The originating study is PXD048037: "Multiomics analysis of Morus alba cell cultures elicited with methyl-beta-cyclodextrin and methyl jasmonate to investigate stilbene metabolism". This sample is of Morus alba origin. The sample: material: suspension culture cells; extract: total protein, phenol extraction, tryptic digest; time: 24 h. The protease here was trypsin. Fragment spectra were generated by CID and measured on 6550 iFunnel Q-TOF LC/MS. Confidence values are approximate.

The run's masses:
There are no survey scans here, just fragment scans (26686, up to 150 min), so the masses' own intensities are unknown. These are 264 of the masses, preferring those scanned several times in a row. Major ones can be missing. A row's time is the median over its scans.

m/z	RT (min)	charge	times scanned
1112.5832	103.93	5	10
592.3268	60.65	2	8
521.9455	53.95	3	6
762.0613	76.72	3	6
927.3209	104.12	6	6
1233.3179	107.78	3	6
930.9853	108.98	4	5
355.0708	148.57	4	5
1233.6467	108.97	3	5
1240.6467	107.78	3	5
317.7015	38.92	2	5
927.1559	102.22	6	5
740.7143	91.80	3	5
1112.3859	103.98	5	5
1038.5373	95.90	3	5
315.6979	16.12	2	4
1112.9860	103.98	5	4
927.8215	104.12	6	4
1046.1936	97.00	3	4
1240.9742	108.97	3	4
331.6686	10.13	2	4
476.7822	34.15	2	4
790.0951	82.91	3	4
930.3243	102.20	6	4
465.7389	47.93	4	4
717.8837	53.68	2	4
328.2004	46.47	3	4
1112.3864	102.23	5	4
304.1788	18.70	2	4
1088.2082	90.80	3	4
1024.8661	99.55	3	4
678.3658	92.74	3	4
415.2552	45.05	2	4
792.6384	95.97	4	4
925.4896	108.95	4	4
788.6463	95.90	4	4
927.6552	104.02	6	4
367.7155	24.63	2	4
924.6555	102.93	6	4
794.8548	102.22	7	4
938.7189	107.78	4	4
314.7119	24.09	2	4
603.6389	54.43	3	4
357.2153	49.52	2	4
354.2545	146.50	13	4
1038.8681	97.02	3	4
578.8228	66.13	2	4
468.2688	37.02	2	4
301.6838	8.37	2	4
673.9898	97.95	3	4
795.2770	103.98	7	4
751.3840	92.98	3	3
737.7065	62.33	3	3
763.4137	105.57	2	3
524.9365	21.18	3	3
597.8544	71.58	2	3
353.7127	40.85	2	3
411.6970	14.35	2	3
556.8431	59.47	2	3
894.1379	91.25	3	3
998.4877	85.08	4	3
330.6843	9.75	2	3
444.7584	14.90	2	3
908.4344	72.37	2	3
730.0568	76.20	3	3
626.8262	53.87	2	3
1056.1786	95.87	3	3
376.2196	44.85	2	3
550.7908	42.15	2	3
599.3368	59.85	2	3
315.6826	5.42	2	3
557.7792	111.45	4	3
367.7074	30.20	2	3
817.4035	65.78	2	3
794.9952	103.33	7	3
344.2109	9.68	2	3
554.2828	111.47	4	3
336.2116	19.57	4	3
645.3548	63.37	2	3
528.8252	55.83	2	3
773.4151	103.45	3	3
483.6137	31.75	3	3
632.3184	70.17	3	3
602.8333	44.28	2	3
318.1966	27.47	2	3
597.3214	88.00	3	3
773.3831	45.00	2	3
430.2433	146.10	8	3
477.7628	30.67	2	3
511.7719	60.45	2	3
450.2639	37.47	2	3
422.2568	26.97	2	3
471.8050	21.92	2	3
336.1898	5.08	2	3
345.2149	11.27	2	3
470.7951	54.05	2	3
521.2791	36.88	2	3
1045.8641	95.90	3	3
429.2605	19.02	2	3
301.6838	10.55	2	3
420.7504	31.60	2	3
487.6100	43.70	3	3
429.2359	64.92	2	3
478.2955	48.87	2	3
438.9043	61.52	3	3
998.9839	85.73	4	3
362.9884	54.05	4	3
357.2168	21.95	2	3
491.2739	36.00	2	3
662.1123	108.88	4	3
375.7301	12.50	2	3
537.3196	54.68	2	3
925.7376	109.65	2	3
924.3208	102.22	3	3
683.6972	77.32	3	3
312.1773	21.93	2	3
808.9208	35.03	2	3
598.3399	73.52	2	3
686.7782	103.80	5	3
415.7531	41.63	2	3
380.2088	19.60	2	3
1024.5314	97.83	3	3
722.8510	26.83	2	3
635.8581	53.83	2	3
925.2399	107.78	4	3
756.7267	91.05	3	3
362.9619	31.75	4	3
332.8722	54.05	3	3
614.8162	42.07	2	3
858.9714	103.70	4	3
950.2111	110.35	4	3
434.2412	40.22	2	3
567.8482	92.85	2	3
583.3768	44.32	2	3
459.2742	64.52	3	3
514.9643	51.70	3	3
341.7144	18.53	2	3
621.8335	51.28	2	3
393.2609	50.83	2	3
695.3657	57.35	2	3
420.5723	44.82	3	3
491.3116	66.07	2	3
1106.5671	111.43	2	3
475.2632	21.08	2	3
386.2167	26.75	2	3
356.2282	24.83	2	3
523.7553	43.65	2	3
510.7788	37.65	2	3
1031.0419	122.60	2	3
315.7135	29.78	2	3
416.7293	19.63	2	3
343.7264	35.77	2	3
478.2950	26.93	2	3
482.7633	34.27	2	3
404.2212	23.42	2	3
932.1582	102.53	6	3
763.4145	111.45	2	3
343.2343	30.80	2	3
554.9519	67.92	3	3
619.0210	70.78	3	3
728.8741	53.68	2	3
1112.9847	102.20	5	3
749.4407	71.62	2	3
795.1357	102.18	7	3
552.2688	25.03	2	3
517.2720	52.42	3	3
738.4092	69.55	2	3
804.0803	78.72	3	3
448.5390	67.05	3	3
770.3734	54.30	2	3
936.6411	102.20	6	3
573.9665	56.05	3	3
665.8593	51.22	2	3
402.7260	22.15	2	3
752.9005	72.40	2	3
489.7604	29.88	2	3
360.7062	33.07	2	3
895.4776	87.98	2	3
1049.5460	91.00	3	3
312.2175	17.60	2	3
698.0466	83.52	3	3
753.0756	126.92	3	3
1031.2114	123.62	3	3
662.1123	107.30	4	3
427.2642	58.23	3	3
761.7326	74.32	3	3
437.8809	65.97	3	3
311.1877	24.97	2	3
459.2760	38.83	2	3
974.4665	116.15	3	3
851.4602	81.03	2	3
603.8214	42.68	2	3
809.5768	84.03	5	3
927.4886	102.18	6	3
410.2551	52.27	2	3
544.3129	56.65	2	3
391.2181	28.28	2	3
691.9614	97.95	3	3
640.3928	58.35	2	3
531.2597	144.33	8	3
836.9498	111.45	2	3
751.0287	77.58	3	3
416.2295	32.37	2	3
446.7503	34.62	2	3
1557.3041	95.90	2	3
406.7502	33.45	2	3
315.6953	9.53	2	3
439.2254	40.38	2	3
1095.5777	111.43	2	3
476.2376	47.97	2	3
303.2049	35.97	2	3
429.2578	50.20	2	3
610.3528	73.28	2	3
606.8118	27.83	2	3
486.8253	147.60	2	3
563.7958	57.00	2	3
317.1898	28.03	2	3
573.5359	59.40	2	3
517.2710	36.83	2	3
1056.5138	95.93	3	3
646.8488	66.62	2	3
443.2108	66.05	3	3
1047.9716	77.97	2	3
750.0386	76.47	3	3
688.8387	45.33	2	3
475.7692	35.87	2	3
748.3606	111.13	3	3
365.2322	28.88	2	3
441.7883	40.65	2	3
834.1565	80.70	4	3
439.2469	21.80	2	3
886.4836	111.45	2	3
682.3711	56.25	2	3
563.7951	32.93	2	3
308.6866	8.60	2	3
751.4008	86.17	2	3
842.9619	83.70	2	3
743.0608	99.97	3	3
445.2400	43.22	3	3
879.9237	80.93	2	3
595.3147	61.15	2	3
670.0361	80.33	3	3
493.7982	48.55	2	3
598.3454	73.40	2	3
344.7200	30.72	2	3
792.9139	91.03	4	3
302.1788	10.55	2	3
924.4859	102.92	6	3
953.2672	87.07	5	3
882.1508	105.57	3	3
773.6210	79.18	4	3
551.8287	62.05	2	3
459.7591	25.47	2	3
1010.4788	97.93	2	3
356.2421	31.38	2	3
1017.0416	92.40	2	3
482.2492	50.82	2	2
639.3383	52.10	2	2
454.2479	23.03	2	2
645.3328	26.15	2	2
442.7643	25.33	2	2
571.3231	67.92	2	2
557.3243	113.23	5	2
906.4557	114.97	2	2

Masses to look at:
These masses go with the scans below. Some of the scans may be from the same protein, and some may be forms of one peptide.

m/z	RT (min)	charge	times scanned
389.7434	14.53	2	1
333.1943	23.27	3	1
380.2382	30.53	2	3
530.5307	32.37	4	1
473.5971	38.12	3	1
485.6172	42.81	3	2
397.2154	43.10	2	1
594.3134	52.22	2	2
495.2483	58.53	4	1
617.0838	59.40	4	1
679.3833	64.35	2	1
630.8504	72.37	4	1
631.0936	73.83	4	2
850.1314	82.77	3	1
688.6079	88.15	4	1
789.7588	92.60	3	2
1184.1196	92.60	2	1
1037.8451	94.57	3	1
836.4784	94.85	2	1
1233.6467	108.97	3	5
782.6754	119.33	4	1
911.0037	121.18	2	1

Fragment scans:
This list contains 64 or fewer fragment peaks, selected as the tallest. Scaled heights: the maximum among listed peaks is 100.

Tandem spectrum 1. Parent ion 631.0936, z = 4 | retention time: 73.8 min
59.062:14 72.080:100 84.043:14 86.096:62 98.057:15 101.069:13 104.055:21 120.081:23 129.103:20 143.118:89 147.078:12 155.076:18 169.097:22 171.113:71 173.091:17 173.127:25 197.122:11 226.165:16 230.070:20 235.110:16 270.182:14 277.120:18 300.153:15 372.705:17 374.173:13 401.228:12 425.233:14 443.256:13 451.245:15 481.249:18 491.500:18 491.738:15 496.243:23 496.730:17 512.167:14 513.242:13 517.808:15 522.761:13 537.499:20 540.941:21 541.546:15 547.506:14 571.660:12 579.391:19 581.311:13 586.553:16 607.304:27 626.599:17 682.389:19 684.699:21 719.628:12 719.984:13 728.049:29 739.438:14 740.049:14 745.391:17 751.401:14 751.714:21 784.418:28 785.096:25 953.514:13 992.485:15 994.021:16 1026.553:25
Peak assignments: -
ID: not identified

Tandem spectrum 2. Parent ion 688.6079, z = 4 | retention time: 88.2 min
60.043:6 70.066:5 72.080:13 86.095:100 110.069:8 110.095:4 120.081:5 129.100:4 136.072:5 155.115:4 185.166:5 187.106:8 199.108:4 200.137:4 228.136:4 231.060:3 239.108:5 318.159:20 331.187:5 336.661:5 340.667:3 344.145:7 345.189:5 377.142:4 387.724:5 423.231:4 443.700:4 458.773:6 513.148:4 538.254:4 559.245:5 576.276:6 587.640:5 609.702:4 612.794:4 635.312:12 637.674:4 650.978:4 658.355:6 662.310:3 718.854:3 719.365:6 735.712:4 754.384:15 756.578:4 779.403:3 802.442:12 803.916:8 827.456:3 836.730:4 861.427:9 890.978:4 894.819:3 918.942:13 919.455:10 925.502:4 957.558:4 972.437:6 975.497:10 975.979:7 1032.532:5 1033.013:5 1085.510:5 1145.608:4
Peak assignments: {"60.043": "immonium S", "70.066": "immonium P", "72.080": "immonium V", "86.095": "immonium L/I", "110.069": "immonium H", "120.081": "immonium F", "200.137": "b2", "231.060": "DD internal", "318.159": "y5^2", "344.145": "LDD internal", "345.189": "b6^2", "377.142": "DFN internal", "423.231": "AITH internal", "538.254": "y4", "559.245": "b5-NH3", "576.276": "b5", "635.312": "y5", "658.355": "b12^2", "662.310": "y11^2", "718.854": "y12^2", "754.384": "y13^2", "802.442": "b7", "803.916": "y14^2", "861.427": "y15^2", "918.942": "y16^2", "925.502": "b17-NH3^2", "972.437": "y8", "975.497": "y17^2", "1085.510": "y9", "1145.608": "y20^2"}
ID: AKDFNILLDDVAITHLSYSPEFSR, probability 99%
Source protein: Prohibitin (L484_017655, W9S8G3, Morus notabilis)

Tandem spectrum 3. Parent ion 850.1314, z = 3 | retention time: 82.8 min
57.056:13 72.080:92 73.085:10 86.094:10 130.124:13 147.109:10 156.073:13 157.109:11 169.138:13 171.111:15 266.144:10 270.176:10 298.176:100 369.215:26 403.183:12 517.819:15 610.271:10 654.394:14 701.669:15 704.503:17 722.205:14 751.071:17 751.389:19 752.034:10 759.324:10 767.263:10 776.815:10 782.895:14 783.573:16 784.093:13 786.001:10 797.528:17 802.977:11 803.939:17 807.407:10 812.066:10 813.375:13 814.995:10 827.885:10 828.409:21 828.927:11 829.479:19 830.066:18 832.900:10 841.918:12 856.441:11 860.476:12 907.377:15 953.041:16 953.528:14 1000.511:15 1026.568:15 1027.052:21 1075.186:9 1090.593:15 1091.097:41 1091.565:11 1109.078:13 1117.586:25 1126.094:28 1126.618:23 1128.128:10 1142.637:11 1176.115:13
Peak assignments: {"72.080": "immonium V", "73.085": "immonium V M+1", "86.094": "immonium L/I", "157.109": "y1-H2O", "171.111": "a2", "270.176": "a3", "298.176": "b3", "369.215": "b4", "517.819": "y9^2", "751.071": "y20^3", "784.093": "y21^3", "802.977": "y14^2", "860.476": "y15^2", "953.041": "y17^2", "1026.568": "y18^2", "1090.593": "y19^2", "1117.586": "y20-NH3^2", "1126.094": "y20^2"}
ID: [+27.9949]-AVVAQFNADQLLTDRPHVSALVR, probability 30%
Source protein: Prohibitin (L484_017655, W9S8G3, Morus notabilis), if the peptide is right

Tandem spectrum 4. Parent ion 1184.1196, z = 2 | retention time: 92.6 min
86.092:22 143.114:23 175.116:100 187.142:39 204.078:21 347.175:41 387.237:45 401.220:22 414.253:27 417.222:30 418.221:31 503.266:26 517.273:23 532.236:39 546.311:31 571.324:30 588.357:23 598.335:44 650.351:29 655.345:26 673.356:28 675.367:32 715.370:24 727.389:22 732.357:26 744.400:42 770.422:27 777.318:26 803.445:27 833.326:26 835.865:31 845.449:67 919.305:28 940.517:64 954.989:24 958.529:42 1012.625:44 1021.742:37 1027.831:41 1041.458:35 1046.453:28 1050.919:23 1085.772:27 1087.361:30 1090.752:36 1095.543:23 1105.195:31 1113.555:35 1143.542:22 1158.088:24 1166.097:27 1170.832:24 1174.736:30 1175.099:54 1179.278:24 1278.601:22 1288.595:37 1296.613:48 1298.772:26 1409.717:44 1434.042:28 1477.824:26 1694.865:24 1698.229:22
Peak assignments: {"175.116": "y1", "347.175": "b4", "417.222": "y4", "517.273": "b6", "598.335": "b7-H2O", "655.345": "b8-H2O", "673.356": "b8", "732.357": "y7", "744.400": "b9", "845.449": "b10", "940.517": "b11-H2O", "958.529": "b11", "1095.543": "y10", "1175.099": "prec-H2O^2", "1278.601": "y12-H2O", "1296.613": "y12", "1409.717": "y13", "1694.865": "y16"}
ID: AAFGLGVGATILNSSLYTVDGGQR, probability 90%
Source protein: Prohibitin (L484_017655, W9S8G3, Morus notabilis)

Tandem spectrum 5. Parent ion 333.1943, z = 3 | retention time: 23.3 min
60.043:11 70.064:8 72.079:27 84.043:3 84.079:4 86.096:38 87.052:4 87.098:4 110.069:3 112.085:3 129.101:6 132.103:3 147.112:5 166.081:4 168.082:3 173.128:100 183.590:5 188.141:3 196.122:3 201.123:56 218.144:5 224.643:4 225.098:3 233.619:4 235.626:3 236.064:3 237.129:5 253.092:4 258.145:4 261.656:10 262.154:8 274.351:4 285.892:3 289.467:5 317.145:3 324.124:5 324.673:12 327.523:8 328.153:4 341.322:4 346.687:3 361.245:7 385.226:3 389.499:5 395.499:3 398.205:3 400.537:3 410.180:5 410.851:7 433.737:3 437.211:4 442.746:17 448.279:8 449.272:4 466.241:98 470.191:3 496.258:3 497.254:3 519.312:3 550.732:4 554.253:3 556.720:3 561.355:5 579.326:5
Peak assignments: {"60.043": "immonium S", "86.096": "immonium L/I", "87.098": "immonium L/I M+1", "110.069": "immonium H", "129.101": "y1-H2O", "147.112": "y1", "183.590": "b3^2", "201.123": "a2", "224.643": "y4^2", "327.523": "prec-NH3^3", "361.245": "y3", "385.226": "y7^2", "433.737": "y8-H2O^2", "437.211": "b4", "442.746": "y8^2", "448.279": "y4", "561.355": "y5"}
ID: IDHALSTIK, probability 99%
Source protein: Methylenetetrahydrofolate reductase (L484_024666, W9R4J3, Morus notabilis)

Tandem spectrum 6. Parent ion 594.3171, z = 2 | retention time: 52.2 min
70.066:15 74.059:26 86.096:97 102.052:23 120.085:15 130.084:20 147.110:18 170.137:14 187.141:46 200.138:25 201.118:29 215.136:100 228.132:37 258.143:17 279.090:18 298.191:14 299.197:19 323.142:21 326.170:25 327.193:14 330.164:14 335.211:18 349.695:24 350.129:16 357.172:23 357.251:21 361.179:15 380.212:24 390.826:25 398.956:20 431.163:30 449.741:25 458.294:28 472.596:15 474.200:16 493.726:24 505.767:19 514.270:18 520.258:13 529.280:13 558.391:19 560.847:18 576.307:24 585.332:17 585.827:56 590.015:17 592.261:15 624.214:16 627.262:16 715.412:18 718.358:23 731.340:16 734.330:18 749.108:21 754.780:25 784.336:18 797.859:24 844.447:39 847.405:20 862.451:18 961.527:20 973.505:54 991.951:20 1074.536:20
Peak assignments: {"70.066": "immonium P", "74.059": "immonium T", "86.096": "immonium L/I", "130.084": "y1-NH3", "147.110": "y1", "187.141": "a2", "215.136": "b2", "326.170": "b3-H2O", "349.695": "y6-NH3^2", "357.251": "y3", "458.294": "y4", "715.412": "y6", "844.447": "y7", "973.505": "y8", "1074.536": "y9"}
ID: LTEEWATPLK, probability 99%
Source protein: Methylenetetrahydrofolate reductase (L484_024666, W9R4J3, Morus notabilis)

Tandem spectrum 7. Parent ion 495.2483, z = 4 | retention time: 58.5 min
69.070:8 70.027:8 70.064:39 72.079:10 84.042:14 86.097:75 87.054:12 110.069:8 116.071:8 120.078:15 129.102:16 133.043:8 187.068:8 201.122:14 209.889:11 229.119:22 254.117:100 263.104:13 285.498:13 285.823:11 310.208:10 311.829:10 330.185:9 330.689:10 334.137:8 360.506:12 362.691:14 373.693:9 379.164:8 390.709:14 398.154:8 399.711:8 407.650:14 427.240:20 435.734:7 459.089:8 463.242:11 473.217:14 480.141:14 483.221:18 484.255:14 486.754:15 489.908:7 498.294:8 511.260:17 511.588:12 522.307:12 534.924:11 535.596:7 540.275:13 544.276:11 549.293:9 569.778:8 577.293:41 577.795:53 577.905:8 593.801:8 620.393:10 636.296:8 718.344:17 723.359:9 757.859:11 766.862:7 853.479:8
Peak assignments: -
ID: unknown

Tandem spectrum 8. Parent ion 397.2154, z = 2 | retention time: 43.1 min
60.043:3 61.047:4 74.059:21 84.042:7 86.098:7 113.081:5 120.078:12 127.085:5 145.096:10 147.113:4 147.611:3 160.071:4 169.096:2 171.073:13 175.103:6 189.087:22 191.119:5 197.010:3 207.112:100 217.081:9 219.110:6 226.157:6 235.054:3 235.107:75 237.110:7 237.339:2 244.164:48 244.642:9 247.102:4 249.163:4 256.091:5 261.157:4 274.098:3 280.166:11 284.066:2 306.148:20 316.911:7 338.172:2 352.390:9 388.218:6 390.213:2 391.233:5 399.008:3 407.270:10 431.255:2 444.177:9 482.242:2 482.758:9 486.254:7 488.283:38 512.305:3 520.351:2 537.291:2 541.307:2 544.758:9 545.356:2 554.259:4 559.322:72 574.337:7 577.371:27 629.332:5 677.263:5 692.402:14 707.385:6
Peak assignments: {"60.043": "immonium S", "120.078": "immonium F", "147.113": "y1", "169.096": "AP internal", "207.112": "a2", "235.107": "b2", "244.164": "y2", "280.166": "y5^2", "306.148": "b3", "391.233": "y3", "488.283": "y4", "559.322": "y5"}
ID: SFAPFPK, probability 98%
Source protein: DUF3700 domain-containing protein (L484_013333, W9S8D5, Morus notabilis)

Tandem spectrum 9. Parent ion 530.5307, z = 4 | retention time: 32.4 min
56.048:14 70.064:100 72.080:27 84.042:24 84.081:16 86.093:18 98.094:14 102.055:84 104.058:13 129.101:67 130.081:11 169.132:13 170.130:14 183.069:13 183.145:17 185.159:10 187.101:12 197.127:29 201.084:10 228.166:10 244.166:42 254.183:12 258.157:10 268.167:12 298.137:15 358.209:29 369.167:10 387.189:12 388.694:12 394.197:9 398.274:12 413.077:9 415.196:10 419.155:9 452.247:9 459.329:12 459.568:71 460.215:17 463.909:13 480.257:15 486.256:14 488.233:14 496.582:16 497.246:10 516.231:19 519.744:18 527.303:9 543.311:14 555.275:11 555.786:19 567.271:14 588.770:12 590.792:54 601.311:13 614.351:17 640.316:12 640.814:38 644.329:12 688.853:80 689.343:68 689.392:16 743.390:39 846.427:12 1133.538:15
Peak assignments: {"70.064": "immonium P", "72.080": "immonium V", "84.081": "immonium K-NH3", "102.055": "immonium E", "129.101": "y1-H2O", "228.166": "b2", "244.166": "y2", "268.167": "PVA internal", "387.189": "VSEA internal", "394.197": "y10^3", "459.568": "y12^3", "519.744": "y8^2", "543.311": "b5", "555.275": "y9^2", "590.792": "y10^2", "601.311": "y5", "614.351": "b6", "640.316": "y11^2", "640.814": "y11^2 M+1", "688.853": "y12^2"}
ID: VKVSEAQPVAAYHHVEEPK at M+1, probability 65% / VKVSEAQ[+0.9840]PVAAYHHVEEPK, probability 30%
The extra dalton could be deamidation or an isotope peak.
Source protein: Dehydrin ERD10 (L484_011671, W9RF95, Morus notabilis)

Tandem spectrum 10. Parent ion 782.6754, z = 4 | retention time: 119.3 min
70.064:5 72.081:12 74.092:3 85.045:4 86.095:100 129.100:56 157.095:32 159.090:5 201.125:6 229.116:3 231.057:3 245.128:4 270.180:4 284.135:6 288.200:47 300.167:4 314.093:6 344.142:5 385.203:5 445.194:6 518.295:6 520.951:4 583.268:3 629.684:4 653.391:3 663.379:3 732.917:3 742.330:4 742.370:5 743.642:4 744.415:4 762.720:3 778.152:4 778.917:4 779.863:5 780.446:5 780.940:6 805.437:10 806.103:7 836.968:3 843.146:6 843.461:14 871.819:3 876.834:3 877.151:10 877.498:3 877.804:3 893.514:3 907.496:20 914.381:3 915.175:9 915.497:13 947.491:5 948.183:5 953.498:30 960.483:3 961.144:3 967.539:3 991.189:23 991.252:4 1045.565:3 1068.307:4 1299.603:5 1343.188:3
Peak assignments: {"70.064": "immonium P", "72.081": "immonium V", "86.095": "immonium L/I", "129.100": "a2", "157.095": "b2", "159.090": "immonium W", "229.116": "ID internal", "245.128": "PF internal", "270.180": "b3", "284.135": "PW internal", "288.200": "y2", "300.167": "WL internal", "344.142": "IDD internal", "385.203": "b4", "445.194": "IDDT internal", "518.295": "y8^2", "583.268": "b6-H2O", "663.379": "y5", "743.642": "y25^4", "778.152": "prec-H2O^4", "780.446": "y12^2", "805.437": "y20^3", "836.968": "y13^2", "843.146": "y21^3", "893.514": "y14^2", "907.496": "y7", "915.175": "y23^3", "947.491": "b25^3", "953.498": "y24^3", "991.189": "y25^3"}
ID: GVIDDTIGEGTHFLIPWLQKPFIFDIR, probability 90%
Source protein: Prohibitin (L484_017655, W9S8G3, Morus notabilis)

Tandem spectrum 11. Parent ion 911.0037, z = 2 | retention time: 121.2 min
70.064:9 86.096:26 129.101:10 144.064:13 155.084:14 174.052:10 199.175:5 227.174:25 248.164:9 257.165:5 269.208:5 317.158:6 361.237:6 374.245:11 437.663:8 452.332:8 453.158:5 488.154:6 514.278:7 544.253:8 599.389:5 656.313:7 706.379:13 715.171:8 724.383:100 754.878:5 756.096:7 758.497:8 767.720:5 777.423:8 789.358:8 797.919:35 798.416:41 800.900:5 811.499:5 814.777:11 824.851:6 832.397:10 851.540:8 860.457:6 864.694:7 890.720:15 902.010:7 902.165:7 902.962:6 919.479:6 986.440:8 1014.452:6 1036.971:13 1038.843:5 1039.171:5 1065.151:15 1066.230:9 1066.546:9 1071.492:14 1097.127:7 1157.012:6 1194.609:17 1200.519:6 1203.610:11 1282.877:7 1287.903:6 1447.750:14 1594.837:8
Peak assignments: {"70.064": "immonium P", "86.096": "immonium L/I", "129.101": "y1-H2O", "227.174": "b2", "248.164": "y2", "374.245": "b3", "706.379": "y6", "724.383": "y15^2", "777.423": "y7", "797.919": "y16^2", "798.416": "y16^2 M+1", "902.010": "prec-H2O^2", "919.479": "y9", "1066.546": "y10", "1194.609": "y12", "1447.750": "y15", "1594.837": "y16"}
ID: LIFPGVGAFAAAMDVLTK, probability 90%
Source protein: Imidazole glycerol phosphate synthase hisHF (L484_008077, W9R2X5, Morus notabilis)

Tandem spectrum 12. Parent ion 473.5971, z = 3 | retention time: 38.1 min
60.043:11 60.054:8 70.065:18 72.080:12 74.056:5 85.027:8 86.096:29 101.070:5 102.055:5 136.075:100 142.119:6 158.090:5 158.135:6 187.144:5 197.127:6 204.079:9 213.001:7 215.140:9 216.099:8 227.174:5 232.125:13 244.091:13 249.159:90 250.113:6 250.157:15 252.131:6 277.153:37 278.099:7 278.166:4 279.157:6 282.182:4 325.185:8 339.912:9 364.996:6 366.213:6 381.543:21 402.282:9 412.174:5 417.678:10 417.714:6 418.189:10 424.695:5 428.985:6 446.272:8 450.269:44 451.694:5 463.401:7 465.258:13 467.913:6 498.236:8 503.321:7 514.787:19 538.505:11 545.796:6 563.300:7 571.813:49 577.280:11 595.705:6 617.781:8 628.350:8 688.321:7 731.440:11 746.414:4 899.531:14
Peak assignments: {"70.065": "immonium P", "72.080": "immonium V", "86.096": "immonium L/I", "102.055": "immonium E", "136.075": "immonium Y", "158.090": "y1-NH3", "216.099": "NE-CO internal", "244.091": "NE internal", "249.159": "a2", "277.153": "b2", "282.182": "PAL internal", "381.543": "y10^3", "402.282": "y3", "450.269": "y8^2", "467.913": "prec-NH3^3", "503.321": "y4", "514.787": "y9^2", "563.300": "y10-NH3^2", "571.813": "y10^2", "628.350": "y11^2", "688.321": "b6", "731.440": "y6", "899.531": "y8"}
ID: YLNEPALDTVKR, probability 99%
Source protein: Guanosine nucleotide diphosphate dissociation inhibitor (L484_020326, W9RN40, Morus notabilis)

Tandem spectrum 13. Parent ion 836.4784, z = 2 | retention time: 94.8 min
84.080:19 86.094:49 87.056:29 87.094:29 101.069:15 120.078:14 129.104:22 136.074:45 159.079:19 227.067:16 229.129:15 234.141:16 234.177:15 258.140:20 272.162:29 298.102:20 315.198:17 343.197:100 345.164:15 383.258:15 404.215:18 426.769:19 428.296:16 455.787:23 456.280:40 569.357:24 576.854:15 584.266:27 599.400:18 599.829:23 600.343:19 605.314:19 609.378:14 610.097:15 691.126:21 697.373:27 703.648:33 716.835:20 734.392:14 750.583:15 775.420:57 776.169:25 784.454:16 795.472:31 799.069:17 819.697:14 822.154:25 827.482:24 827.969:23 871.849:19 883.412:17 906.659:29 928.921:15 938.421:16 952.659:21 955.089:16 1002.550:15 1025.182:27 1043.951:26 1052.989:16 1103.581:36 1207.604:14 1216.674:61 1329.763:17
Peak assignments: {"84.080": "immonium K-NH3", "86.094": "immonium L/I", "87.056": "immonium N", "129.104": "y1-H2O", "159.079": "b2", "234.141": "y2", "272.162": "b3", "343.197": "b4", "456.280": "b5", "569.357": "b6", "599.829": "y11-H2O^2", "605.314": "y5", "775.420": "y7", "784.454": "b8", "827.482": "prec-H2O^2", "827.969": "prec-NH3^2", "1002.550": "y9", "1103.581": "y10", "1216.674": "y11", "1329.763": "y12"}
ID: SALAILTNLGLIEESK, probability 99%
Source protein: Methylenetetrahydrofolate reductase (L484_024666, W9R4J3, Morus notabilis)

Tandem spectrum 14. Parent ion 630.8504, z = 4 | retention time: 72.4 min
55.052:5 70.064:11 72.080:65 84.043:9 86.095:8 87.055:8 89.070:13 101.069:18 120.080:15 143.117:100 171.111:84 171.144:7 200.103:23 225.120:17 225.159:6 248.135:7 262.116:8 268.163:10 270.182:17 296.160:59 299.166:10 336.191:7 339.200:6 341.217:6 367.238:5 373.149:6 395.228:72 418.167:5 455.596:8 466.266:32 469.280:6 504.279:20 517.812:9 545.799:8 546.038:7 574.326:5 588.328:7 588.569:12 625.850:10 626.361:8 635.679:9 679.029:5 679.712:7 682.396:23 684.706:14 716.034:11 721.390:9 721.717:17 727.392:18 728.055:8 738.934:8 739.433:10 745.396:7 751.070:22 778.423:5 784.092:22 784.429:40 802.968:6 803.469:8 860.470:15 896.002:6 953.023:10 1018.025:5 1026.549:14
Peak assignments: {"70.064": "immonium P", "72.080": "immonium V", "86.095": "immonium L/I", "87.055": "immonium N", "120.080": "immonium F", "143.117": "a2", "171.111": "b2", "200.103": "AQ internal", "270.182": "b3", "341.217": "b4", "469.280": "b5", "517.812": "y9^2", "625.850": "y11^2", "635.679": "y17^3", "682.396": "y12^2", "684.706": "y18^3", "727.392": "y19^3", "738.934": "y13^2", "739.433": "y13^2 M+1", "751.070": "y20^3", "784.092": "y21^3", "784.429": "y21^3 M+1", "802.968": "y14^2", "803.469": "y14^2 M+1", "860.470": "y15^2", "896.002": "y16^2", "953.023": "y17^2", "1018.025": "y18-NH3^2", "1026.549": "y18^2"}
ID: AVVAQFNADQLLTDRPHVSALVR, probability 99%
Source protein: Prohibitin (L484_017655, W9S8G3, Morus notabilis)

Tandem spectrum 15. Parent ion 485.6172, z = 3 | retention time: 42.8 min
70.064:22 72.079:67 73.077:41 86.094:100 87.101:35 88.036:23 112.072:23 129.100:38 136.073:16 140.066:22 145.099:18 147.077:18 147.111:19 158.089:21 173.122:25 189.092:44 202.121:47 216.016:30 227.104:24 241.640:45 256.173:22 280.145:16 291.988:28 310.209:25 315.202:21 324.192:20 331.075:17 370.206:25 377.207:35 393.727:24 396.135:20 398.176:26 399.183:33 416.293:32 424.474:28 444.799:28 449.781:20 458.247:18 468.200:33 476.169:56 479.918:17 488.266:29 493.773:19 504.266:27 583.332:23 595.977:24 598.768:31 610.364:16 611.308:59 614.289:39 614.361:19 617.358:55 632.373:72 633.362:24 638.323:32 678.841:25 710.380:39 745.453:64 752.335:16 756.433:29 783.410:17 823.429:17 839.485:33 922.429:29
Peak assignments: {"70.064": "immonium P", "72.079": "immonium V", "86.094": "immonium L/I", "129.100": "y1-H2O", "147.111": "y1", "241.640": "b4^2", "256.173": "b2", "416.293": "y3", "611.308": "b5", "614.361": "y5-H2O", "632.373": "y5", "710.380": "b6", "745.453": "y6"}
ID: RVPEEVLESIRK, probability 99%
Source protein: Isocitrate dehydrogenase [NAD] regulatory subunit 1 (L484_006591, W9S8T8, Morus notabilis)

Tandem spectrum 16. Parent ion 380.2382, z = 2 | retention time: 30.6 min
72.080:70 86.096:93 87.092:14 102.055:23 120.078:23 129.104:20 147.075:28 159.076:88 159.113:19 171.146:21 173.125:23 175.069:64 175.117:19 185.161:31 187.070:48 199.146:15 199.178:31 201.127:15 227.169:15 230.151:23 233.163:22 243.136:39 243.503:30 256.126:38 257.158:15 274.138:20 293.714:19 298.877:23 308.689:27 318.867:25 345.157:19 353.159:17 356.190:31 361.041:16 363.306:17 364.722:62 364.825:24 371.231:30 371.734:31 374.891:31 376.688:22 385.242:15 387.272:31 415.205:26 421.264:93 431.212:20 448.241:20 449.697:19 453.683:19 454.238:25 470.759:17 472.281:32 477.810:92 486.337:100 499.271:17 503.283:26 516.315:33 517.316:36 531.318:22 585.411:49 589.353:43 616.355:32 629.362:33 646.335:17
Peak assignments: {"72.080": "immonium V", "86.096": "immonium L/I", "147.075": "a2", "175.069": "b2", "175.117": "y1", "256.126": "b3-H2O", "274.138": "b3", "371.231": "prec-H2O^2", "385.242": "SVVV internal", "387.272": "y3", "472.281": "b5", "486.337": "y4", "585.411": "y5"}
ID: SSVVVLR, probability 60% / TTAVLVR, probability 35%
Another sequence also explains some of the peaks.
Source protein: Protein RETICULATA-RELATED 3 (L484_008766, W9RIB5, Morus notabilis), if the peptide is right

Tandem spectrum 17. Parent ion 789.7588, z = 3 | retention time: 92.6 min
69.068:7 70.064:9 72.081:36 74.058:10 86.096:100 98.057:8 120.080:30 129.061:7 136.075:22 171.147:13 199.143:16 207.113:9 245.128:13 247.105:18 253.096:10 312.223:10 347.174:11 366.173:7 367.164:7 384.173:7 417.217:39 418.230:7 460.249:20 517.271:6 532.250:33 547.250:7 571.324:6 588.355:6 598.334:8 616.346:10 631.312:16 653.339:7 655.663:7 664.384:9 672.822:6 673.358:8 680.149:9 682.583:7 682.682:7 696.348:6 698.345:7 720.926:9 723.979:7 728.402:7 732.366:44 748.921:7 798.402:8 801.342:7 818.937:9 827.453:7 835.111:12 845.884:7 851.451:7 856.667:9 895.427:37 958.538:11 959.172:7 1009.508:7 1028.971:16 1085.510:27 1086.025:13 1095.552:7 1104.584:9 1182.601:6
Same neutral mass as scan 4, in a different charge state and at about the same time. Recurring here: that scan's b4, b6, b8, b11, y4, y7 and y10.
Peak assignments: {"72.081": "immonium V", "86.096": "immonium L/I", "120.080": "immonium F", "136.075": "immonium Y", "347.174": "b4", "417.217": "y4", "460.249": "b5", "517.271": "b6", "532.250": "y5", "588.355": "a7", "598.334": "b7-H2O", "616.346": "b7", "631.312": "y6", "673.358": "b8", "696.348": "y13-H2O^2", "732.366": "y7", "827.453": "b10-H2O", "895.427": "y8", "958.538": "b11", "1095.552": "y10", "1104.584": "y22-NH3^2"}
ID: AAFGLGVGATILNSSLYTVDGGQR, probability 90%
Source protein: Prohibitin (L484_017655, W9S8G3, Morus notabilis)

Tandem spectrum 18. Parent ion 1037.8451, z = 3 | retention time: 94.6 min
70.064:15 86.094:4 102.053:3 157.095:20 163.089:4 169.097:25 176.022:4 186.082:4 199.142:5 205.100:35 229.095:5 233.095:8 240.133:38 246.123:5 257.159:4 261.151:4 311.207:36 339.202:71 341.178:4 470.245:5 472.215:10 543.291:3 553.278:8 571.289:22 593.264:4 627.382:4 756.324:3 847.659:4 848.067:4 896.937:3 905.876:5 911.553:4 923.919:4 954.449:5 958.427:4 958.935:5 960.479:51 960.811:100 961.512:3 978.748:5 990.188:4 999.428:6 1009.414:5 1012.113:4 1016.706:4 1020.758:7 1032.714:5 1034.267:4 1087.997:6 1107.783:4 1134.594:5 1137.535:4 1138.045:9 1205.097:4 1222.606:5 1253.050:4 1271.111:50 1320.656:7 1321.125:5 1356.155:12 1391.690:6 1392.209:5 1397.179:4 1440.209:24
Peak assignments: {"70.064": "immonium P", "86.094": "immonium L/I", "102.053": "immonium E", "205.100": "a2", "233.095": "b2", "240.133": "PAA internal", "261.151": "y2", "339.202": "PAAV internal", "472.215": "b5", "543.291": "a6", "553.278": "b6-H2O", "571.289": "b6", "627.382": "PAVVFL internal", "960.479": "y28^3", "960.811": "y28^3 M+1", "1087.997": "y20^2", "1137.535": "y21^2", "1138.045": "y21^2 M+1", "1222.606": "y23^2", "1271.111": "y24^2", "1320.656": "y25^2", "1356.155": "y26^2", "1391.690": "y27^2", "1440.209": "y28^2"}
ID: TMPAAVPAVVFLSGGQSEEEATLNLNAMNK with a sodium ion in place of a proton (+21.982 Da); the site is not settled, probability 40%
Source protein: Fructose-bisphosphate aldolase (L484_013808, W9QQH1, Morus notabilis), if the peptide is right

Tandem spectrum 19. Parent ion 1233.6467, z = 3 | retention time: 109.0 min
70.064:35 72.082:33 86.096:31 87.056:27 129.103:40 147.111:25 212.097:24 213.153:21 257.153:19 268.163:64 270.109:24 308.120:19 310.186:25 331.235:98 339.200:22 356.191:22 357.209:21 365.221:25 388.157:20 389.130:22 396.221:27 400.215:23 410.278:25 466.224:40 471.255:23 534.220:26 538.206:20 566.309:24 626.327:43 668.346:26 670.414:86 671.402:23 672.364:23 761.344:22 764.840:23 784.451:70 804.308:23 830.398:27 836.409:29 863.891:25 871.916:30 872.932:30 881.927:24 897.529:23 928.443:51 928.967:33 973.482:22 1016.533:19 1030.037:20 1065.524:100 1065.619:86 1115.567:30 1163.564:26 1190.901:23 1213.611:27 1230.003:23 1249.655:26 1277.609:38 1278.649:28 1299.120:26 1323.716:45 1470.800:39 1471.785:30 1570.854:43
Peak assignments: -
ID: unidentified

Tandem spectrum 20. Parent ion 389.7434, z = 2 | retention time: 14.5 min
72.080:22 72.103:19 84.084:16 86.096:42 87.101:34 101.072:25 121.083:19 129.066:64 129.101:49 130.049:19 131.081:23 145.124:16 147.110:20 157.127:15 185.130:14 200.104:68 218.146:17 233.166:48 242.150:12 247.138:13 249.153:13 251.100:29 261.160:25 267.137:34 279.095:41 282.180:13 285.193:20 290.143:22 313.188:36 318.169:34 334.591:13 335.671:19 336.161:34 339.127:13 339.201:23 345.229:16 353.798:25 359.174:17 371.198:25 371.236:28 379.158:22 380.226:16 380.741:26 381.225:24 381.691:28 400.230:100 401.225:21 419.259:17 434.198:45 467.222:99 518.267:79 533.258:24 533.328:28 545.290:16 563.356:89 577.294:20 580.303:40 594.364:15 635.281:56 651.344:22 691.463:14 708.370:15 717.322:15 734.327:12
Peak assignments: {"72.080": "immonium V", "129.101": "y1-H2O", "218.146": "y2", "282.180": "y5^2", "380.741": "prec-H2O^2", "381.225": "prec-NH3^2", "563.356": "y5", "691.463": "y6"}
ID: SKFVVAK, probability 85%
Source protein: Prohibitin (L484_017655, W9S8G3, Morus notabilis)

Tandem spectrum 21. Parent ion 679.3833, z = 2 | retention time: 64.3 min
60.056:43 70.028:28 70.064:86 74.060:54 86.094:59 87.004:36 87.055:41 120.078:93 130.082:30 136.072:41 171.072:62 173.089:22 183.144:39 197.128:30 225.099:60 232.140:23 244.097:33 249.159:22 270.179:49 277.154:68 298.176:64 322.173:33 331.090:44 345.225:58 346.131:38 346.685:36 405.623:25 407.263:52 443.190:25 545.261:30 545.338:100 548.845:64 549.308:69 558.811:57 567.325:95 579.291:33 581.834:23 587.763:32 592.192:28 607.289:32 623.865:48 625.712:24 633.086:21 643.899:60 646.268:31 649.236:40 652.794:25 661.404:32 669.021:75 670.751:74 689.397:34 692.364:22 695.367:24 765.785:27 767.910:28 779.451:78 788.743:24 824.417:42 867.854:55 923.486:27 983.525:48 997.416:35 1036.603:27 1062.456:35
Peak assignments: {"70.064": "immonium P", "86.094": "immonium L/I", "197.128": "a2", "232.140": "y2", "298.176": "PLS internal", "322.173": "b3", "345.225": "y3", "545.338": "y5", "558.811": "y11-NH3^2", "567.325": "y11^2", "623.865": "y12^2", "779.451": "y7", "1036.603": "y10"}
ID: [-17.0265]-QIPLSGPHSIIGR, probability 99%
Source protein: superoxide dismutase (L484_010230, W9RSS6, Morus notabilis)

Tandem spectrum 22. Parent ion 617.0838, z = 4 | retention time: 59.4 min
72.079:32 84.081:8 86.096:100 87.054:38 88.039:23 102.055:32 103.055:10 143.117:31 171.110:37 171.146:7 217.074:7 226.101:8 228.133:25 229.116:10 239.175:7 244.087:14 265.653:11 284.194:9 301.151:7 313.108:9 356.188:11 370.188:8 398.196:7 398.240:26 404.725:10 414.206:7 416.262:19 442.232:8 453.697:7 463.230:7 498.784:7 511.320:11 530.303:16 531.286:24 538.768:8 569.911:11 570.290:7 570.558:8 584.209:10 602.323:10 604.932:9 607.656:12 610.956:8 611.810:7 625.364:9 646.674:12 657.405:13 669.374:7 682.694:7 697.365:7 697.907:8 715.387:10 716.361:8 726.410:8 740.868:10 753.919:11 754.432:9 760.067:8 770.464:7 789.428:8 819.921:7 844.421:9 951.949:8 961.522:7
Peak assignments: {"72.079": "immonium V", "86.096": "immonium L/I", "87.054": "immonium N", "102.055": "immonium E", "143.117": "a2", "171.110": "b2", "265.653": "y5^2", "284.194": "b3", "356.188": "ANGL internal", "398.240": "b4", "414.206": "y8-NH3^2", "416.262": "y4", "511.320": "b5", "530.303": "y5", "715.387": "y7", "844.421": "y8"}
ID: AVLNIGSNEPSQLAINENANGLAR, probability 90%
Source protein: Fructose-bisphosphate aldolase (L484_013808, W9QQH1, Morus notabilis)

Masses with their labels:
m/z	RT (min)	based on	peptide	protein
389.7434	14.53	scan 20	SKFVVAK	Prohibitin (W9S8G3)
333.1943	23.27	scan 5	IDHALSTIK	Methylenetetrahydrofolate reductase (W9R4J3)
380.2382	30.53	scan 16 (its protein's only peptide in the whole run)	SSVVVLR (uncertain)	Protein RETICULATA-RELATED 3 (W9RIB5), if the peptide is right (rests on one peptide)
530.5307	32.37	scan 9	VKVSEAQPVAAYHHVEEPK at M+1 (uncertain)	Dehydrin ERD10 (W9RF95)
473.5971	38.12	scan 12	YLNEPALDTVKR	Guanosine nucleotide diphosphate dissociation inhibitor (W9RN40)
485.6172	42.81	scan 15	RVPEEVLESIRK	Isocitrate dehydrogenase [NAD] regulatory subunit 1 (W9S8T8)
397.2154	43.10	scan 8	SFAPFPK	DUF3700 domain-containing protein (W9S8D5)
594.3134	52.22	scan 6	LTEEWATPLK	Methylenetetrahydrofolate reductase (W9R4J3)
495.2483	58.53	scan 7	unknown	-
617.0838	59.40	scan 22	AVLNIGSNEPSQLAINENANGLAR	Fructose-bisphosphate aldolase (W9QQH1)
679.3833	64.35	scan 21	[-17.0265]-QIPLSGPHSIIGR	superoxide dismutase (W9RSS6)
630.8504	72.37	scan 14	AVVAQFNADQLLTDRPHVSALVR	Prohibitin (W9S8G3)
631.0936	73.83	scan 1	unknown	-
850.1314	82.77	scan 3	[+27.9949]-AVVAQFNADQLLTDRPHVSALVR (only a guess)	Prohibitin (W9S8G3), if the peptide is right
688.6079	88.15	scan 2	AKDFNILLDDVAITHLSYSPEFSR	Prohibitin (W9S8G3)
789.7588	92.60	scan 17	AAFGLGVGATILNSSLYTVDGGQR	Prohibitin (W9S8G3)
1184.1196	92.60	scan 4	AAFGLGVGATILNSSLYTVDGGQR	Prohibitin (W9S8G3)
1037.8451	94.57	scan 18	TMPAAVPAVVFLSGGQSEEEATLNLNAMNK and a sodium ion in place of a proton (+21.982 Da), position not fixed by the fragments (only a guess)	Fructose-bisphosphate aldolase (W9QQH1), if the peptide is right
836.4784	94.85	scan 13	SALAILTNLGLIEESK	Methylenetetrahydrofolate reductase (W9R4J3)
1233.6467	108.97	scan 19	unknown	-
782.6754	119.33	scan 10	GVIDDTIGEGTHFLIPWLQKPFIFDIR	Prohibitin (W9S8G3)
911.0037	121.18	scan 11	LIFPGVGAFAAAMDVLTK	Imidazole glycerol phosphate synthase hisHF (W9R2X5)

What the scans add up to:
- Scans 2, 4, 10, 14, 17 and 20: 5 peptides of Prohibitin (L484_017655, W9S8G3, Morus notabilis). These scans cover residues 17-40, 49-75, 134-156, 163-186 and 201-207 of its 279 residues. Scan 3 may belong here too.
- Scans 5, 6 and 13: 3 peptides of Methylenetetrahydrofolate reductase (L484_024666, W9R4J3, Morus notabilis). These scans cover residues 91-99, 250-265 and 338-347 of its 581 residues.